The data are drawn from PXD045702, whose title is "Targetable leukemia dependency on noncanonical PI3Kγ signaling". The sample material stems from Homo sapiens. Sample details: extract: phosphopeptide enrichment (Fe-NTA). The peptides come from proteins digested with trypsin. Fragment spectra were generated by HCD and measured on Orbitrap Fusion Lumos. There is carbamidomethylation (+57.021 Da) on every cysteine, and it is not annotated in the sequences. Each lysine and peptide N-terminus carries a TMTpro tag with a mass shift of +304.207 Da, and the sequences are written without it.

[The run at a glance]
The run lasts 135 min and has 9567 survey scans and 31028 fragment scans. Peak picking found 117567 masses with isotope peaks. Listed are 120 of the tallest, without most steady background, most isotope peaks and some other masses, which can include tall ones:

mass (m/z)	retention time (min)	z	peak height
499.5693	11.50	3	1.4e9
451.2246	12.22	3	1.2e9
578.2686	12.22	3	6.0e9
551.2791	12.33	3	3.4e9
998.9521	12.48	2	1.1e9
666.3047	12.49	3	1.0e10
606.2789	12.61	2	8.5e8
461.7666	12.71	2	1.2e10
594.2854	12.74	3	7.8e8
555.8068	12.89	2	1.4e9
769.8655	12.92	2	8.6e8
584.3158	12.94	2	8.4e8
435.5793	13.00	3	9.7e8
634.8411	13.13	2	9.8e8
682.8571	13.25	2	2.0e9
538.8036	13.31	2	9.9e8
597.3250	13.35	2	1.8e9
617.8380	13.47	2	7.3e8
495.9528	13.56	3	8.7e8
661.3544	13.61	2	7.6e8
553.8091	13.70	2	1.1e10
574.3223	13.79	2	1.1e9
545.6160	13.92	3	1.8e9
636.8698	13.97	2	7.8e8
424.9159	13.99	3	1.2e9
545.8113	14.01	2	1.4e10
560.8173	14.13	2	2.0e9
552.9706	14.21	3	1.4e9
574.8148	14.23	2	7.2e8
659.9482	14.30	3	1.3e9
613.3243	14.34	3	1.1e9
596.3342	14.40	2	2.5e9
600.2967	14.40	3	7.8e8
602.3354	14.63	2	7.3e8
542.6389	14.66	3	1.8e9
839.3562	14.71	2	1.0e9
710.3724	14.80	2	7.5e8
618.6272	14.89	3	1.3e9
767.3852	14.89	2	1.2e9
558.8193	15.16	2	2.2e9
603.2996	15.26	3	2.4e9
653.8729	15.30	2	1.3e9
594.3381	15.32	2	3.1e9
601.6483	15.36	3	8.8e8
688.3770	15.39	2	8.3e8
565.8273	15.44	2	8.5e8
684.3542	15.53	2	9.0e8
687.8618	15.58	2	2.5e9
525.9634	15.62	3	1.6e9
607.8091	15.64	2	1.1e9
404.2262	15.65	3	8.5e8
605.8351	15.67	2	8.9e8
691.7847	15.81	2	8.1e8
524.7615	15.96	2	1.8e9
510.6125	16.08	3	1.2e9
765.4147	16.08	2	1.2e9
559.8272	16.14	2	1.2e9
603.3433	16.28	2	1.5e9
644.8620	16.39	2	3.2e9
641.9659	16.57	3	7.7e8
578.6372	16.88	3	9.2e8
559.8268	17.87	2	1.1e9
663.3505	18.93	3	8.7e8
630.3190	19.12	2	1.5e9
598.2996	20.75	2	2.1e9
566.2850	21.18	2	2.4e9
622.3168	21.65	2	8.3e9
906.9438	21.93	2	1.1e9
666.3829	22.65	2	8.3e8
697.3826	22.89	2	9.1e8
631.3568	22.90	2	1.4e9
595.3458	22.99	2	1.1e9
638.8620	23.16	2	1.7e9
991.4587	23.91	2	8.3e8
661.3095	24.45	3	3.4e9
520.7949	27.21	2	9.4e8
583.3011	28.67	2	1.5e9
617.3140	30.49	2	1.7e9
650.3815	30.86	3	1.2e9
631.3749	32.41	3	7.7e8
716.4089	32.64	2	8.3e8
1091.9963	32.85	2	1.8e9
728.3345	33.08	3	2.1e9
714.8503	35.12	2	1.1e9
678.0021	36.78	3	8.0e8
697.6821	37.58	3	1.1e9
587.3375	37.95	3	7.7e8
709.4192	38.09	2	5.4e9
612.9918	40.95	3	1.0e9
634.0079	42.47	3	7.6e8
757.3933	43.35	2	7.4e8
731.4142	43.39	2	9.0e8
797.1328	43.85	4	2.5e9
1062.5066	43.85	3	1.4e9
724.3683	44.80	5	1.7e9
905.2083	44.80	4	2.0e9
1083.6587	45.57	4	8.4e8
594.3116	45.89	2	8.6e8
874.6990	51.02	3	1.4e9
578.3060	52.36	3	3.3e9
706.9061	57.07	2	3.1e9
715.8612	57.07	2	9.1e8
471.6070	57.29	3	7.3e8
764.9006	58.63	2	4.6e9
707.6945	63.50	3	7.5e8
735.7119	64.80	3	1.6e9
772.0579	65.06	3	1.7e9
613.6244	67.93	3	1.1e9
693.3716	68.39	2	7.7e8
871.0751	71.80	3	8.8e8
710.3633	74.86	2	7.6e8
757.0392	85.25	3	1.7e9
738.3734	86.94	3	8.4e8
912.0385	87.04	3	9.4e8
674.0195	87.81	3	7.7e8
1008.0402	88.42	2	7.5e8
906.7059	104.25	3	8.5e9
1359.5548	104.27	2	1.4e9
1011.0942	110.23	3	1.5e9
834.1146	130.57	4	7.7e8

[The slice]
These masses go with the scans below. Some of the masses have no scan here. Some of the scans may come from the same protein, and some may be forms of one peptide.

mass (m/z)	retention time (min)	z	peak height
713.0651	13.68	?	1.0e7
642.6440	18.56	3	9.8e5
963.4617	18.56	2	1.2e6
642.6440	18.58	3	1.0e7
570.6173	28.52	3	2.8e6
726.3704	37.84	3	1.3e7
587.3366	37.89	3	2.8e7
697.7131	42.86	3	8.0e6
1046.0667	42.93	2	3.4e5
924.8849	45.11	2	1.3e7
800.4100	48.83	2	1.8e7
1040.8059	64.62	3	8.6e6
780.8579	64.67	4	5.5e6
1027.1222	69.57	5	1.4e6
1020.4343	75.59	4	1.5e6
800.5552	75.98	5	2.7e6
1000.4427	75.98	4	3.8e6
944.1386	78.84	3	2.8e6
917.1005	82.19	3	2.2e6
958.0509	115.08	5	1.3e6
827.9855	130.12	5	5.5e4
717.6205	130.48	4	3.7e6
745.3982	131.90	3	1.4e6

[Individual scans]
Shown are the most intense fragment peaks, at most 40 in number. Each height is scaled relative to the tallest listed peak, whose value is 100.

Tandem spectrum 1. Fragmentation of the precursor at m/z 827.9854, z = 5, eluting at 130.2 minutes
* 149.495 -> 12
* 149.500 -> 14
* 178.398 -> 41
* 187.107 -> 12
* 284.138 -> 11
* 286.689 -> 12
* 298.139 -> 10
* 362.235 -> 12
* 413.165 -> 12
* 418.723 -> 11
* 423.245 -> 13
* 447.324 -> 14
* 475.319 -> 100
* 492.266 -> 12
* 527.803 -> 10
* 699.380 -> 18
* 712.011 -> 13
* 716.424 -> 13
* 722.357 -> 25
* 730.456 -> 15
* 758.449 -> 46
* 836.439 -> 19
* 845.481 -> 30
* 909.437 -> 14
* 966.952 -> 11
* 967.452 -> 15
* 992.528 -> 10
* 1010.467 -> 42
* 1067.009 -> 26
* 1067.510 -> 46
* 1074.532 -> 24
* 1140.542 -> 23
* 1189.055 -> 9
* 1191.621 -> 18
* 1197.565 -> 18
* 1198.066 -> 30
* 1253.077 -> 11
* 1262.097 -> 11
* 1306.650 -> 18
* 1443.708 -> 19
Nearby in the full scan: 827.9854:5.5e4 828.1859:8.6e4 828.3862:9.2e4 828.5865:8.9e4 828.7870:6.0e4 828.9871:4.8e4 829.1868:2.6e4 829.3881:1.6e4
Labelled peaks: y5 (699.380) | y6 +H (836.439) | y6²⁺ (418.723) | y8 +GV (992.528) | y11 +GAA (1191.621) | y12 +D (1306.650) | y13 +H (1443.708) | y13²⁺ (722.357) | y16²⁺ +CTI (909.437) | y17²⁺ +D (966.952) | y18²⁺ +S (1010.467) | y19²⁺ +L (1067.009) | y20²⁺ +F (1140.542) | y21²⁺ +N (1197.565) | b1 +G (362.235) | b2 +L (475.319) | b4 +PW (758.449) | b5 +S (845.481) | y21-NH3²⁺ (1189.055) | y22-NH3²⁺ (1253.077) | b7-H3PO4 (1074.532) | a2 (447.324) | a4 (730.456) | int PW (284.138) | y17²⁺+i (967.452) | y19²⁺+i (1067.510) | y21²⁺+i (1198.066)
Possible peptides:
1. GLPWSCS(+79.97)VEDVQNFLSDCTIHDGAAGVHFIYTR | 98%
Source protein: Heterogeneous nuclear ribonucleoprotein F (HNRNPF, P52597)

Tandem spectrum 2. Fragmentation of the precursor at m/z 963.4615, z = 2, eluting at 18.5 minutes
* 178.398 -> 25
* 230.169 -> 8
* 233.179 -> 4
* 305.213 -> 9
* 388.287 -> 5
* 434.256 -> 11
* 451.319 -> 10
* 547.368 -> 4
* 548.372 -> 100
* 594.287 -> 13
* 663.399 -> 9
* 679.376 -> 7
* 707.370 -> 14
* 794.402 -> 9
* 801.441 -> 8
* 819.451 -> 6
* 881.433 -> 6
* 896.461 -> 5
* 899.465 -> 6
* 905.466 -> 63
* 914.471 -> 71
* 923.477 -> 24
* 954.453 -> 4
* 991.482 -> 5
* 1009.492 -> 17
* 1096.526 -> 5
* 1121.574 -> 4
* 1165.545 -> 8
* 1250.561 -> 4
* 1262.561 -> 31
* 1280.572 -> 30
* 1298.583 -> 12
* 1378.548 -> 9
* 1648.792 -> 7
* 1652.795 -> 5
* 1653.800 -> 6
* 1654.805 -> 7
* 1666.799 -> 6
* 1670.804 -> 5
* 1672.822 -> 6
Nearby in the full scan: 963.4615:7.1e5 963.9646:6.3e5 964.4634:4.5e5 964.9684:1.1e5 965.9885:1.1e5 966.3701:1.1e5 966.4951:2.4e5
Labelled peaks: y1 +K (451.319) | y2 +P (548.372) | y3 +D (663.399) | b1 +E (434.256) | b2 +C (594.287) | b3 +I (707.370) | b4 +S (794.402) | b5 +S (881.433) | b6 +Q (1009.492) | b7 +S (1096.526) | b9 +S(+79.97)D (1378.548) | y5-H3PO4 (819.451) | y8-H3PO4 (1121.574) | b6-H2O (991.482) | b8-H3PO4 (1165.545) | b9-H3PO4 (1280.572) | a3 (679.376) | p-H3PO4²⁺ (914.471) | p-H2O²⁺ (954.453) | whole tag (305.213)
Possible peptides:
1. ECISSQSS(+79.97)DPK | 95%
Source protein: Transcription factor IIIB 90 kDa subunit (BRF1, Q92994)

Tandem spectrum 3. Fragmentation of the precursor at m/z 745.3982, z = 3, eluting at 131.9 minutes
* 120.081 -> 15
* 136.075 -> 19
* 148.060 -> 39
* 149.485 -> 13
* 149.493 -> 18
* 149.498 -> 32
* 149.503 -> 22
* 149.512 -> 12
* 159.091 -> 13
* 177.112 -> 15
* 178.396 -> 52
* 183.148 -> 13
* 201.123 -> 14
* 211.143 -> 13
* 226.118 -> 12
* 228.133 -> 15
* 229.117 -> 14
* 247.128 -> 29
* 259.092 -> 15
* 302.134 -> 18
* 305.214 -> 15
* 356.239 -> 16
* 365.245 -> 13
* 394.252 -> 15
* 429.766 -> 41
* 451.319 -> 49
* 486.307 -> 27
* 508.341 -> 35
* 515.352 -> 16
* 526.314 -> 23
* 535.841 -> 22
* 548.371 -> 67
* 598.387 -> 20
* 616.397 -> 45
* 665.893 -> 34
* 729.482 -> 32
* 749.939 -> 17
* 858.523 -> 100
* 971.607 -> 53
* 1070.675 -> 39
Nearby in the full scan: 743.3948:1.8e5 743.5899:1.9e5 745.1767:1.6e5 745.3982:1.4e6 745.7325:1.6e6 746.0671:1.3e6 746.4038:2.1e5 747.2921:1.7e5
Labelled peaks: y1 +E (148.060) | y2 +V (247.128) | b2 +PL (515.352) | b3 +T (616.397) | b4 +L (729.482) | b5 +E (858.523) | b6 +L (971.607) | b7 +V (1070.675) | y2-H2O (229.117) | b3-H2O (598.387) | whole tag (305.214)
Possible peptides:
1. PLTLELVEETVQAMEVE | 99%
Source protein: Proteasome subunit beta type-10 (PSMB10, P40306)

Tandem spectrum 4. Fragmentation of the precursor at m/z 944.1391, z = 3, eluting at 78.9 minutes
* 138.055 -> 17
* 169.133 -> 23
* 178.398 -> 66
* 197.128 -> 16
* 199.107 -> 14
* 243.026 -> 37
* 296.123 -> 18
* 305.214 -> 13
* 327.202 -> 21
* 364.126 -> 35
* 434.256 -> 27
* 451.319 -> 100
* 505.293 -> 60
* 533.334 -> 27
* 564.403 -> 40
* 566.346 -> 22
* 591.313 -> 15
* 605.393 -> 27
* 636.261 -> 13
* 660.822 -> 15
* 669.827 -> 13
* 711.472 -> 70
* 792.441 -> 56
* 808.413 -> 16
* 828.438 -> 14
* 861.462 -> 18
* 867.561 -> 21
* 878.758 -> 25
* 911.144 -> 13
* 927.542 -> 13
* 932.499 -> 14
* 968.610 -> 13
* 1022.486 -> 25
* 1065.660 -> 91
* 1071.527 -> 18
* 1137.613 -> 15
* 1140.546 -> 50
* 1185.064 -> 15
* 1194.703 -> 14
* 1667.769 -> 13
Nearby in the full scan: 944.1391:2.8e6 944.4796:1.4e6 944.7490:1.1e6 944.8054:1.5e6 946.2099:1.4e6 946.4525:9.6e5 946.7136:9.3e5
Labelled peaks: y1 +K (451.319) | y2 +L (564.403) | y3 +F (711.472) | y5 +GV (867.561) | y6 +T (968.610) | y7 +P (1065.660) | y7²⁺ (533.334) | y8 +E (1194.703) | b1 +E (434.256) | b2 +A (505.293) | b5 +PPE (828.438) | b7 +DQ (1071.527) | b8-H3PO4 (1140.546) | b13-H3PO4 (1667.769) | int PT (199.107) | whole tag (305.214)
Possible peptides:
1. EAPPEDQS(+79.97)PTAEEPTGVFLK | 90%
2. EAPPEDQSPT(+79.97)AEEPTGVFLK | 5%
Localization is not certain.
Source protein: Myosin-binding protein C, fast-type (MYBPC2, Q14324)

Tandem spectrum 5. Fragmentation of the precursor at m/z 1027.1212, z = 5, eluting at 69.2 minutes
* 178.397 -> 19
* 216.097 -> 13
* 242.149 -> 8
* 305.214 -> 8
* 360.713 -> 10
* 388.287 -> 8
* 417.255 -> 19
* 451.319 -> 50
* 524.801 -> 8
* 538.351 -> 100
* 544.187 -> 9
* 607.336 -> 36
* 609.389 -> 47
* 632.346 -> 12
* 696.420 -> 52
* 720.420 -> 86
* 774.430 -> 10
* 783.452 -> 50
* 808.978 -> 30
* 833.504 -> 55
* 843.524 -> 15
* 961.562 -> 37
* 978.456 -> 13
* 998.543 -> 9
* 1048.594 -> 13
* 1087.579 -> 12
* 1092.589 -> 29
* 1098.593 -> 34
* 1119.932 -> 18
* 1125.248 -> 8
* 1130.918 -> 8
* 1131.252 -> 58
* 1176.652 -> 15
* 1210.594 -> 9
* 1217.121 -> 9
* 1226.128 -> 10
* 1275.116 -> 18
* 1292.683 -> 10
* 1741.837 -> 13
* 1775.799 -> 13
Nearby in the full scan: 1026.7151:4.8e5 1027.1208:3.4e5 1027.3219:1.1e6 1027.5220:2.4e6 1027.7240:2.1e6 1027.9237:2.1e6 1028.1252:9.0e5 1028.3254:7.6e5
Labelled peaks: none
Possible peptides: unknown

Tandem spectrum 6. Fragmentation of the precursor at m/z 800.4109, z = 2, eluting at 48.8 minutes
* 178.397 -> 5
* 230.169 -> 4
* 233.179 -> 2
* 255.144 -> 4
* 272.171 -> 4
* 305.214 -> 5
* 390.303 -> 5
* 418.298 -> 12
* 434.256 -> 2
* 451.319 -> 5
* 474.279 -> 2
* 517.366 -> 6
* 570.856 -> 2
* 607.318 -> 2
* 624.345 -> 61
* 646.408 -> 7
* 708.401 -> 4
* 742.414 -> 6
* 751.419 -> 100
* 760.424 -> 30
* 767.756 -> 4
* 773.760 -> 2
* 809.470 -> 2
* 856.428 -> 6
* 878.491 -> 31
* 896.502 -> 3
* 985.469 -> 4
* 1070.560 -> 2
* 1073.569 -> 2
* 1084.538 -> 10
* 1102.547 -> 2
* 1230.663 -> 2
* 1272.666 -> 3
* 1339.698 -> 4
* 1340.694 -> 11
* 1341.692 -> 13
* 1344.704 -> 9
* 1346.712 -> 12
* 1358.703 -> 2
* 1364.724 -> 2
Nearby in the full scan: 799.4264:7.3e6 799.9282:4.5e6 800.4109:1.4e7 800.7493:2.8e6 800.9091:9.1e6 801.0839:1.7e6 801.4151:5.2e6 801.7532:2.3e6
Labelled peaks: y2 +PR (272.171) | y6 (624.345) | b1 +I (418.298) | b2 +V (517.366) | b3 +E (646.408) | b4 +Y (809.470) | y2-NH3 (255.144) | y6-NH3 (607.318) | y8-H3PO4 (856.428) | y9-H3PO4 (985.469) | y10-H3PO4 (1084.538) | b5-H3PO4 (878.491) | b9-H3PO4 (1230.663) | a1 (390.303) | p-H3PO4²⁺ (751.419) | whole tag (305.214)
Possible peptides:
1. IVEYS(+79.97)PPSAPR | 99%
Source protein: Bromodomain-containing protein 1 (BRD1, O95696)

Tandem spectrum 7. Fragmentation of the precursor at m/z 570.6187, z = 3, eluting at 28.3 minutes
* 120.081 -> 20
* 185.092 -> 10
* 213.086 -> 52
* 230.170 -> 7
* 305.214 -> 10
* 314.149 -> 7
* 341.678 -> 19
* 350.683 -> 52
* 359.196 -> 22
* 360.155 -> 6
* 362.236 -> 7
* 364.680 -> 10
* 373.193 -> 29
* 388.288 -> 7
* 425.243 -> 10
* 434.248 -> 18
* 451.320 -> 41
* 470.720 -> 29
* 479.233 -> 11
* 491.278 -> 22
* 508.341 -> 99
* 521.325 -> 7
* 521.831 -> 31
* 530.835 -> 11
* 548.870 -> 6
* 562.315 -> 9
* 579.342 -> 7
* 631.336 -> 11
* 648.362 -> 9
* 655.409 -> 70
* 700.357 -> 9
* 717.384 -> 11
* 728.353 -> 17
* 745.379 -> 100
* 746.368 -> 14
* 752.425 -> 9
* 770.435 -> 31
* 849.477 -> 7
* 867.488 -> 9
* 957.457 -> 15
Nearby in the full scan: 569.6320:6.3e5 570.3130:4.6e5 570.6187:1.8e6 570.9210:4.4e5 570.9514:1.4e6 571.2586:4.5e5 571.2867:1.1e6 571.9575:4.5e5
Labelled peaks: y1 +K (451.320) | y2 +G (508.341) | y3 +F (655.409) | y4 +D (770.435) | y5 +P (867.488) | y5²⁺ (434.248) | b1 +G (362.236) | b2 +E (491.278) | b3 +A (562.315) | y4-H2O (752.425) | y5-H2O (849.477) | y5-H2O²⁺ (425.243) | b4-H3PO4 (631.336) | b5-H3PO4 (745.379) | b7-H3PO4 (957.457) | int PD-CO (185.092) | int PD (213.086) | int PDF (360.155) | immonium F (120.081) | whole tag (305.214)
Possible peptides:
1. GEAS(+79.97)NPDFGK | 99%
Source protein: Solute carrier organic anion transporter family member 4A1 (SLCO4A1, Q96BD0)

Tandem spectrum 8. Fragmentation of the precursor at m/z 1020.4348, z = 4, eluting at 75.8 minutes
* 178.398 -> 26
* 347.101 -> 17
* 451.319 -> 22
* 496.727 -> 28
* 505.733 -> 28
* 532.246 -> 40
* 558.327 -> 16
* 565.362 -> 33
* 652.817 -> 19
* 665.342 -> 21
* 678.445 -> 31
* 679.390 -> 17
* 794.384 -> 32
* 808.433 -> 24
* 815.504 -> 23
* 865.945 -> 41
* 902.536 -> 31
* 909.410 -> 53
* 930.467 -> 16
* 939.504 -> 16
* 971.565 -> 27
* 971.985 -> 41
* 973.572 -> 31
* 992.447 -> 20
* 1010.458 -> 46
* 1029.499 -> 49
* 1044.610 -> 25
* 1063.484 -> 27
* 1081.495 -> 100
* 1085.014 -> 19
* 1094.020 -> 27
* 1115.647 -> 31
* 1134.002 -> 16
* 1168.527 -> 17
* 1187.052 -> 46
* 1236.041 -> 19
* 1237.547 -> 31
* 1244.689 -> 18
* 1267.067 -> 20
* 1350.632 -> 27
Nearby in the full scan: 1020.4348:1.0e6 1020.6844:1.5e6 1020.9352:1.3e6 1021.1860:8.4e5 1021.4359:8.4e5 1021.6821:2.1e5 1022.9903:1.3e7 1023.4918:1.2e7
Labelled peaks: y1 +K (451.319) | y2 +N (565.362) | y3 +L (678.445) | y4 +H (815.504) | y5 +S (902.536) | y6 +A (973.572) | y7 +A (1044.610) | y8 +A (1115.647) | y8²⁺ (558.327) | y9 +E (1244.689) | y10²⁺ +L (679.390) | y12²⁺ +EE (808.433) | y13²⁺ +D (865.945) | y14²⁺ +E (930.467) | y19²⁺ (1236.041) | b4 (665.342) | b5 +E (794.384) | b6 +D (909.410) | b7 +T (1010.458) | b8 +A (1081.495) | b9 +S (1168.527) | y15-H3PO4²⁺ (971.985) | y16-H3PO4²⁺ (1029.499) | y17-H3PO4²⁺ (1094.020) | y17-H2O²⁺ (1134.002) | y19-H3PO4²⁺ (1187.052) | y20-H3PO4²⁺ (1267.067) | b7-H2O (992.447) | b8-H2O (1063.484) | b10-H3PO4 (1237.547) | b11-H3PO4 (1350.632) | int CGE (347.101)
Possible peptides:
1. DGSTEDTASS(+79.97)LCGEEDT(+79.97)EDEELEAAASHLNK | 95%
Source protein: Transcription factor IIIB 90 kDa subunit (BRF1, Q92994)

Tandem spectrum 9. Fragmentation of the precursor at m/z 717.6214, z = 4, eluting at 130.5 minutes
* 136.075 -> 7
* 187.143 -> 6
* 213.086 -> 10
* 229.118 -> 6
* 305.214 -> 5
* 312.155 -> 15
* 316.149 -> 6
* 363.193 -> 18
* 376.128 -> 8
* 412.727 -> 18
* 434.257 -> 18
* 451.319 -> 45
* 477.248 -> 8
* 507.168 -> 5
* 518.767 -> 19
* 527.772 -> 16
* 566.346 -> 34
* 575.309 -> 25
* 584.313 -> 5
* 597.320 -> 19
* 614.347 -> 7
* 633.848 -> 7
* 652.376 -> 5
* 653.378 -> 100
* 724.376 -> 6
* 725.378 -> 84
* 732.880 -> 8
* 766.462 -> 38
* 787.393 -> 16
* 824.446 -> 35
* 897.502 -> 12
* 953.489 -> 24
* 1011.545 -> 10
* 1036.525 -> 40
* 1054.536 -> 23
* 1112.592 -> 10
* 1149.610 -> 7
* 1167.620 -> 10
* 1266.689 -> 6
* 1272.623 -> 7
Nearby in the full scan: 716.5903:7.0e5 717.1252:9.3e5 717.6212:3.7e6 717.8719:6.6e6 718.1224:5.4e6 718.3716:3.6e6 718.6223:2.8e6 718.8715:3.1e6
Labelled peaks: y1 +K (451.319) | y2 +D (566.346) | y3 +S (653.378) | y4 +L (766.462) | y5 +M (897.502) | y6 +N (1011.545) | y7 +T (1112.592) | y8 +C (1272.623) | b1 +E (434.257) | b2 +Y (597.320) | b3 +Q (725.378) | b4 +V (824.446) | b5 +E (953.489) | b6 +T (1054.536) | b7 +I (1167.620) | b8 +V (1266.689) | b6-H2O (1036.525) | b7-H2O (1149.610) | int VE (229.118) | int VDT (316.149) | int CTN (376.128) | int CTNM (507.168) | immonium Y (136.075) | whole tag (305.214)
Possible peptides:
1. EYQVETIVDTLCTNMLSDK | 99%
Source protein: Cullin-associated NEDD8-dissociated protein 1 (CAND1, Q86VP6)

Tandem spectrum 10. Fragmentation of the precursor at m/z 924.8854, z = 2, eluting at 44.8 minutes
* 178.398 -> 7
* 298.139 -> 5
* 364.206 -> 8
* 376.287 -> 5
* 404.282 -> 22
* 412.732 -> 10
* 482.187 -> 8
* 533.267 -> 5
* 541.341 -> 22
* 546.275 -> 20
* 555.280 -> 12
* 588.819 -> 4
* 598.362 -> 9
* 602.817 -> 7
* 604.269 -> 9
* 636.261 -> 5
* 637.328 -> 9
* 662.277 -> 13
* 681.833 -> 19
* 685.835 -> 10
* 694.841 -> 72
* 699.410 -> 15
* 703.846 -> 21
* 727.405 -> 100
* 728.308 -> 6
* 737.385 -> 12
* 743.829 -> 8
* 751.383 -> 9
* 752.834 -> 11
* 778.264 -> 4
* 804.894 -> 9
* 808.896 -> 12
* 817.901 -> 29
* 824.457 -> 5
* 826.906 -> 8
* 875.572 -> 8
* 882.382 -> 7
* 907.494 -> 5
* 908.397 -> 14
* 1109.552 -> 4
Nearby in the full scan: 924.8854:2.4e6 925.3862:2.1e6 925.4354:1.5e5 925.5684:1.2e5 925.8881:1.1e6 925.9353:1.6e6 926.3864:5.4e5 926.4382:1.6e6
Labelled peaks: b1 +V (404.282) | b2 +H (541.341) | b3 +G (598.362) | b4 +E (727.405) | b5 +P (824.457) | b8²⁺ +T(+79.97)SD (604.269) | b6-H3PO4 (907.494) | b8-H3PO4 (1109.552) | b8-H3PO4²⁺ (555.280) | b11-H3PO4²⁺ (752.834) | a1 (376.287) | a4 (699.410)
Possible peptides:
1. VHGEPT(+79.97)SDLS(+79.97)DID | 55%
2. VHGEPTS(+79.97)DLS(+79.97)DID | 40%
Localization is not certain.
Source protein: Bromodomain-containing protein 1 (BRD1, O95696)

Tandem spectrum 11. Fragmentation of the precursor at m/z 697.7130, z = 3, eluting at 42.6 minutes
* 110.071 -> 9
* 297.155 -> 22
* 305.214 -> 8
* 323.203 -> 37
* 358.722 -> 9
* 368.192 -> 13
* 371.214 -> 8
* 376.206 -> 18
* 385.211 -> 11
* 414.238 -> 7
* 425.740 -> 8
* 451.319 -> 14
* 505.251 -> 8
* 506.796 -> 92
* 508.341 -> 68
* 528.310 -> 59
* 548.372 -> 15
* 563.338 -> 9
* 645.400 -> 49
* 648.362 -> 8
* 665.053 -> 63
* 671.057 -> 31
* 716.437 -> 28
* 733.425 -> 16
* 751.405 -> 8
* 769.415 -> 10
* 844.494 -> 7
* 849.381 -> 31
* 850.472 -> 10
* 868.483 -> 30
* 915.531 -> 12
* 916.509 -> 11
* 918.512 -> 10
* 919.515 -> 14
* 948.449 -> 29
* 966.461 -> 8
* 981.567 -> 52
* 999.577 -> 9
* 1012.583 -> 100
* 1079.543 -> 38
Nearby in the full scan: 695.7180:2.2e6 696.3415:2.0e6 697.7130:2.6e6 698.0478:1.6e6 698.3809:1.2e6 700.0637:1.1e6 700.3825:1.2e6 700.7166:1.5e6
Labelled peaks: y1 +K (451.319) | y2 +G (508.341) | y3 +H (645.400) | y3²⁺ (323.203) | y4 +A (716.437) | y4²⁺ (358.722) | y5 +Q (844.494) | y6 +A (915.531) | y7 +P (1012.583) | y7²⁺ (506.796) | y8²⁺ +I (563.338) | y12²⁺ (733.425) | b7 (966.461) | b8 +I (1079.543) | y5-NH3²⁺ (414.238) | b3-H3PO4 (528.310) | b6-H3PO4 (769.415) | b6-H2O (849.381) | b7-H3PO4 (868.483) | b7-H2O (948.449) | b8-H3PO4 (981.567) | p-H3PO4³⁺ (665.053) | int PAQ (297.155) | int PAQA (368.192) | int PAQAH (505.251) | immonium H (110.071) | whole tag (305.214)
Possible peptides:
1. PGS(+79.97)PGSVIPAQAHGK | 99%
Source protein: Inactive histone-lysine N-methyltransferase 2E (KMT2E, Q8IZD2)

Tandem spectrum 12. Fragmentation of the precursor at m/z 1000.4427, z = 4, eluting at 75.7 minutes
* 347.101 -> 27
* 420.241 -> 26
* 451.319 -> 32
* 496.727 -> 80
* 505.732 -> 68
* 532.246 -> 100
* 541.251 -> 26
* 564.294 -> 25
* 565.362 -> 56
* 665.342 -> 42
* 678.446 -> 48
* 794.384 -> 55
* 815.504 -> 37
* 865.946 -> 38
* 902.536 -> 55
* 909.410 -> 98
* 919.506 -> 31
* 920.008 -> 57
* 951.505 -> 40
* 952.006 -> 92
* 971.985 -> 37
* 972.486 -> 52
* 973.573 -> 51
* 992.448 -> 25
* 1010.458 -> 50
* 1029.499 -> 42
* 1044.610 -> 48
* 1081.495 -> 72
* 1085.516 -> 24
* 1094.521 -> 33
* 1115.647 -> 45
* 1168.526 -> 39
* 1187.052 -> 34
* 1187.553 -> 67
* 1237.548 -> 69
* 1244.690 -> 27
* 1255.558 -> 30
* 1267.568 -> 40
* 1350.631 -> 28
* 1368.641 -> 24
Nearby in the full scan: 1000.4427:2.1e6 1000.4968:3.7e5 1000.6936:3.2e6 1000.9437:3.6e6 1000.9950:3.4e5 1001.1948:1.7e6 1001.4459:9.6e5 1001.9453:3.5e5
Compared with scan 8, the neutral mass is about 79.97 Da lighter. Recurring here: that scan's y3, y4, y5, y6, y7, y8, y9 and y13²⁺.
Labelled peaks: y1 +K (451.319) | y2 +N (565.362) | y3 +L (678.446) | y4 +H (815.504) | y5 +S (902.536) | y6 +A (973.573) | y7 +A (1044.610) | y8 +A (1115.647) | y9 +E (1244.690) | y13²⁺ (865.946) | b1 +D (420.241) | b3 +GS (564.294) | b4 +T (665.342) | b5 +E (794.384) | b6 +D (909.410) | b7 +T (1010.458) | b8 +A (1081.495) | b9 +S (1168.526) | b10 +S (1255.558) | b11 +L (1368.641) | y15-H3PO4²⁺ (971.985) | y16-H3PO4²⁺ (1029.499) | y19-H3PO4²⁺ (1187.052) | b7-H2O (992.448) | b10-H2O (1237.548) | b11-H2O (1350.631) | int CGE (347.101) | y15-H3PO4²⁺+i (972.486) | y19-H3PO4²⁺+i (1187.553)
Possible peptides:
1. DGSTEDTASSLCGEEDT(+79.97)EDEELEAAASHLNK | 99%
Source protein: Transcription factor IIIB 90 kDa subunit (BRF1, Q92994)

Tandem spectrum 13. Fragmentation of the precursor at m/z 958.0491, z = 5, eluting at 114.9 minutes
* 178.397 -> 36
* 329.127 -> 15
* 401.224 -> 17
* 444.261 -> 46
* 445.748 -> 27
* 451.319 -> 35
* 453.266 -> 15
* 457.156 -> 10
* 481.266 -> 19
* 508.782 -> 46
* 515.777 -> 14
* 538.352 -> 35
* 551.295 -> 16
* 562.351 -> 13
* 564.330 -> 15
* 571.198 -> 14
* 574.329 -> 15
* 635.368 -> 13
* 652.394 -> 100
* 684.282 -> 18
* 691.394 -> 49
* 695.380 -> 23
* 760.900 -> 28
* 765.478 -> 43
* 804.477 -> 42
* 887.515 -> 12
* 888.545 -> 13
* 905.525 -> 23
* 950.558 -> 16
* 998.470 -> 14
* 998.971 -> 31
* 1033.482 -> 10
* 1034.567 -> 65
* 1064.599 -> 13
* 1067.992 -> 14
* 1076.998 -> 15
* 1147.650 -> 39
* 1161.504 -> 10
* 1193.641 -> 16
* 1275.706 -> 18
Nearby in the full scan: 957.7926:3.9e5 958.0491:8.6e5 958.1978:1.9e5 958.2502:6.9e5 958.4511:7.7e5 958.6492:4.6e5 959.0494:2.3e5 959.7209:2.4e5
Labelled peaks: none
Possible peptides: unidentified

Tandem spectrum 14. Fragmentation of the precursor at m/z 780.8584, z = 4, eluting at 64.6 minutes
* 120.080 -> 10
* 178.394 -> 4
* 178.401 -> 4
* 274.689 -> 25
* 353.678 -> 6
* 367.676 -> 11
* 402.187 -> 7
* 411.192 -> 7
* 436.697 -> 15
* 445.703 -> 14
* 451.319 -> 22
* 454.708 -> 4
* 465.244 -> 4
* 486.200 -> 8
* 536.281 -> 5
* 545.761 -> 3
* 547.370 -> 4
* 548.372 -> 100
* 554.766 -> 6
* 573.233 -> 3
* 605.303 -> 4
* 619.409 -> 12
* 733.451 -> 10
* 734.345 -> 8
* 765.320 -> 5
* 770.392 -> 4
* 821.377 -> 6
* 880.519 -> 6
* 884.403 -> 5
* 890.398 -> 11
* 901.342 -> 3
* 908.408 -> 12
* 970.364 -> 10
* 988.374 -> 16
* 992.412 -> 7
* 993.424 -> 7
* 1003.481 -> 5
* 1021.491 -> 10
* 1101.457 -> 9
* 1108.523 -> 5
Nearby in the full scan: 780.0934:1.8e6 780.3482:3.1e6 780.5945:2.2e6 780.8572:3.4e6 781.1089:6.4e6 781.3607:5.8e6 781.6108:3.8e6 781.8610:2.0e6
Labelled peaks: y1 +K (451.319) | y2 +P (548.372) | y2²⁺ (274.689) | y3 +A (619.409) | y4 +N (733.451) | y5 +F (880.519) | y11²⁺ (770.392) | b1 +C (465.244) | b2 +A (536.281) | b3-H3PO4 (605.303) | b4-H3PO4 (734.345) | b5-H3PO4 (821.377) | b5-H2O (901.342) | b6-H3PO4 (908.408) | b6-H2O (988.374) | b7-H3PO4 (1021.491) | b7-H2O (1101.457) | b8-H3PO4 (1108.523) | int PLCD (486.200) | int PLCDS (573.233) | immonium F (120.080)
Possible peptides:
1. CAS(+79.97)ESSISSSNSPLCDSSFNAPK | 99%
Source protein: Bromodomain-containing protein 1 (BRD1, O95696)

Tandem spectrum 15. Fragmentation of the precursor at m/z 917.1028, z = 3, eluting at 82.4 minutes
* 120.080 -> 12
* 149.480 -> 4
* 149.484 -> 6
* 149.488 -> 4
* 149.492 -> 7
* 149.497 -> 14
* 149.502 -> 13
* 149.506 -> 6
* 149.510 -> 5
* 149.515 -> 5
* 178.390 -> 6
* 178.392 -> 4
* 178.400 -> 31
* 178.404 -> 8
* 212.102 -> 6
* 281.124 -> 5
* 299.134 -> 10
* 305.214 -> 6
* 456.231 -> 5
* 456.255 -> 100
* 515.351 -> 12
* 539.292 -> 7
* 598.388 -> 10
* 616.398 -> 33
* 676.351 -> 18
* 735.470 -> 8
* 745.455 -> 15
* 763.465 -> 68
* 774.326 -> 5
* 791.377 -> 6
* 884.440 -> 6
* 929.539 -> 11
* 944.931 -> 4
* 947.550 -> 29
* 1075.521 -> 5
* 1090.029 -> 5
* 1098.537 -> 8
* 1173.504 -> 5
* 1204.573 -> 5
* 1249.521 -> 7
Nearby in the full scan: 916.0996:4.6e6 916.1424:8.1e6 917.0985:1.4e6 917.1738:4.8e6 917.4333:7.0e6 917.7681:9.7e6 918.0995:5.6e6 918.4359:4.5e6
Labelled peaks: y4 (456.255) | y6 +HT(+79.97) (774.326) | y10 (1173.504) | b2 +PL (515.351) | b3 +T (616.398) | b4 +F (763.465) | b6 +PS (947.550) | y5-H3PO4 (539.292) | y6-H3PO4 (676.351) | y7-H3PO4 (791.377) | y10-H3PO4 (1075.521) | y11-H3PO4 (1204.573) | y18-H3PO4²⁺ (944.931) | b3-H2O (598.388) | b4-H2O (745.455) | b6-H2O (929.539) | b18-H3PO4²⁺ (1098.537) | a4 (735.470) | p-H3PO4³⁺ (884.440) | int PN (212.102) | int SPN-H2O (281.124) | int SPN (299.134) | immonium F (120.080) | whole tag (305.214)
Possible peptides:
1. PLTFPSPNSAMENGLDHT(+79.97)PPSR | 90%
Source protein: Solute carrier organic anion transporter family member 4A1 (SLCO4A1, Q96BD0)

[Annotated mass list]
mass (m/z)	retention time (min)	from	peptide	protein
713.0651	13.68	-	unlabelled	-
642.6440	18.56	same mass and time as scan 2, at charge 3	ECISSQSS(+79.97)DPK	BRF1
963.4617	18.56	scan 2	ECISSQSS(+79.97)DPK	BRF1
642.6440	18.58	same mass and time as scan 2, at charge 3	ECISSQSS(+79.97)DPK	BRF1
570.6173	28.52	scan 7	GEAS(+79.97)NPDFGK	SLCO4A1
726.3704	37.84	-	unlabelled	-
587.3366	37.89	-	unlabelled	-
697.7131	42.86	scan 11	PGS(+79.97)PGSVIPAQAHGK	KMT2E
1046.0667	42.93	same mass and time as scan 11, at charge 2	PGS(+79.97)PGSVIPAQAHGK	KMT2E
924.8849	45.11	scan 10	VHGEPT(+79.97)SDLS(+79.97)DID (site uncertain)	BRD1
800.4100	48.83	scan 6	IVEYS(+79.97)PPSAPR	BRD1
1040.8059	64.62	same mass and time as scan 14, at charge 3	CAS(+79.97)ESSISSSNSPLCDSSFNAPK	BRD1
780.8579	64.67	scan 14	CAS(+79.97)ESSISSSNSPLCDSSFNAPK	BRD1
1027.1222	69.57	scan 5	unlabelled	-
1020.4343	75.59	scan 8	DGSTEDTASS(+79.97)LCGEEDT(+79.97)EDEELEAAASHLNK	BRF1
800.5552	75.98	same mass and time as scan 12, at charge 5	DGSTEDTASSLCGEEDT(+79.97)EDEELEAAASHLNK	BRF1
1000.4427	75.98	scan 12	DGSTEDTASSLCGEEDT(+79.97)EDEELEAAASHLNK	BRF1
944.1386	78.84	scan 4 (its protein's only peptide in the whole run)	EAPPEDQS(+79.97)PTAEEPTGVFLK (site uncertain)	MYBPC2 (rests on one peptide)
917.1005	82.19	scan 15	PLTFPSPNSAMENGLDHT(+79.97)PPSR	SLCO4A1
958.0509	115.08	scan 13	unlabelled	-
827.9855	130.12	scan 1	GLPWSCS(+79.97)VEDVQNFLSDCTIHDGAAGVHFIYTR	HNRNPF
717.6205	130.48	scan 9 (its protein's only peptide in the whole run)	EYQVETIVDTLCTNMLSDK	CAND1 (rests on one peptide)
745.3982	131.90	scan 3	PLTLELVEETVQAMEVE	PSMB10

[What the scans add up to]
- Scans 2, 8 and 12: 2 peptides of Transcription factor IIIB 90 kDa subunit (BRF1, Q92994). These scans cover residues 349-379 and 429-439 of its 677 residues.
- Scans 6, 10 and 14: 3 peptides of Bromodomain-containing protein 1 (BRD1, O95696). These scans cover residues 124-134, 850-872 and 1046-1058 of its 1058 residues.
- Scans 7 and 15: 2 peptides of Solute carrier organic anion transporter family member 4A1 (SLCO4A1, Q96BD0). These scans cover residues 10-31 and 358-367 of its 722 residues.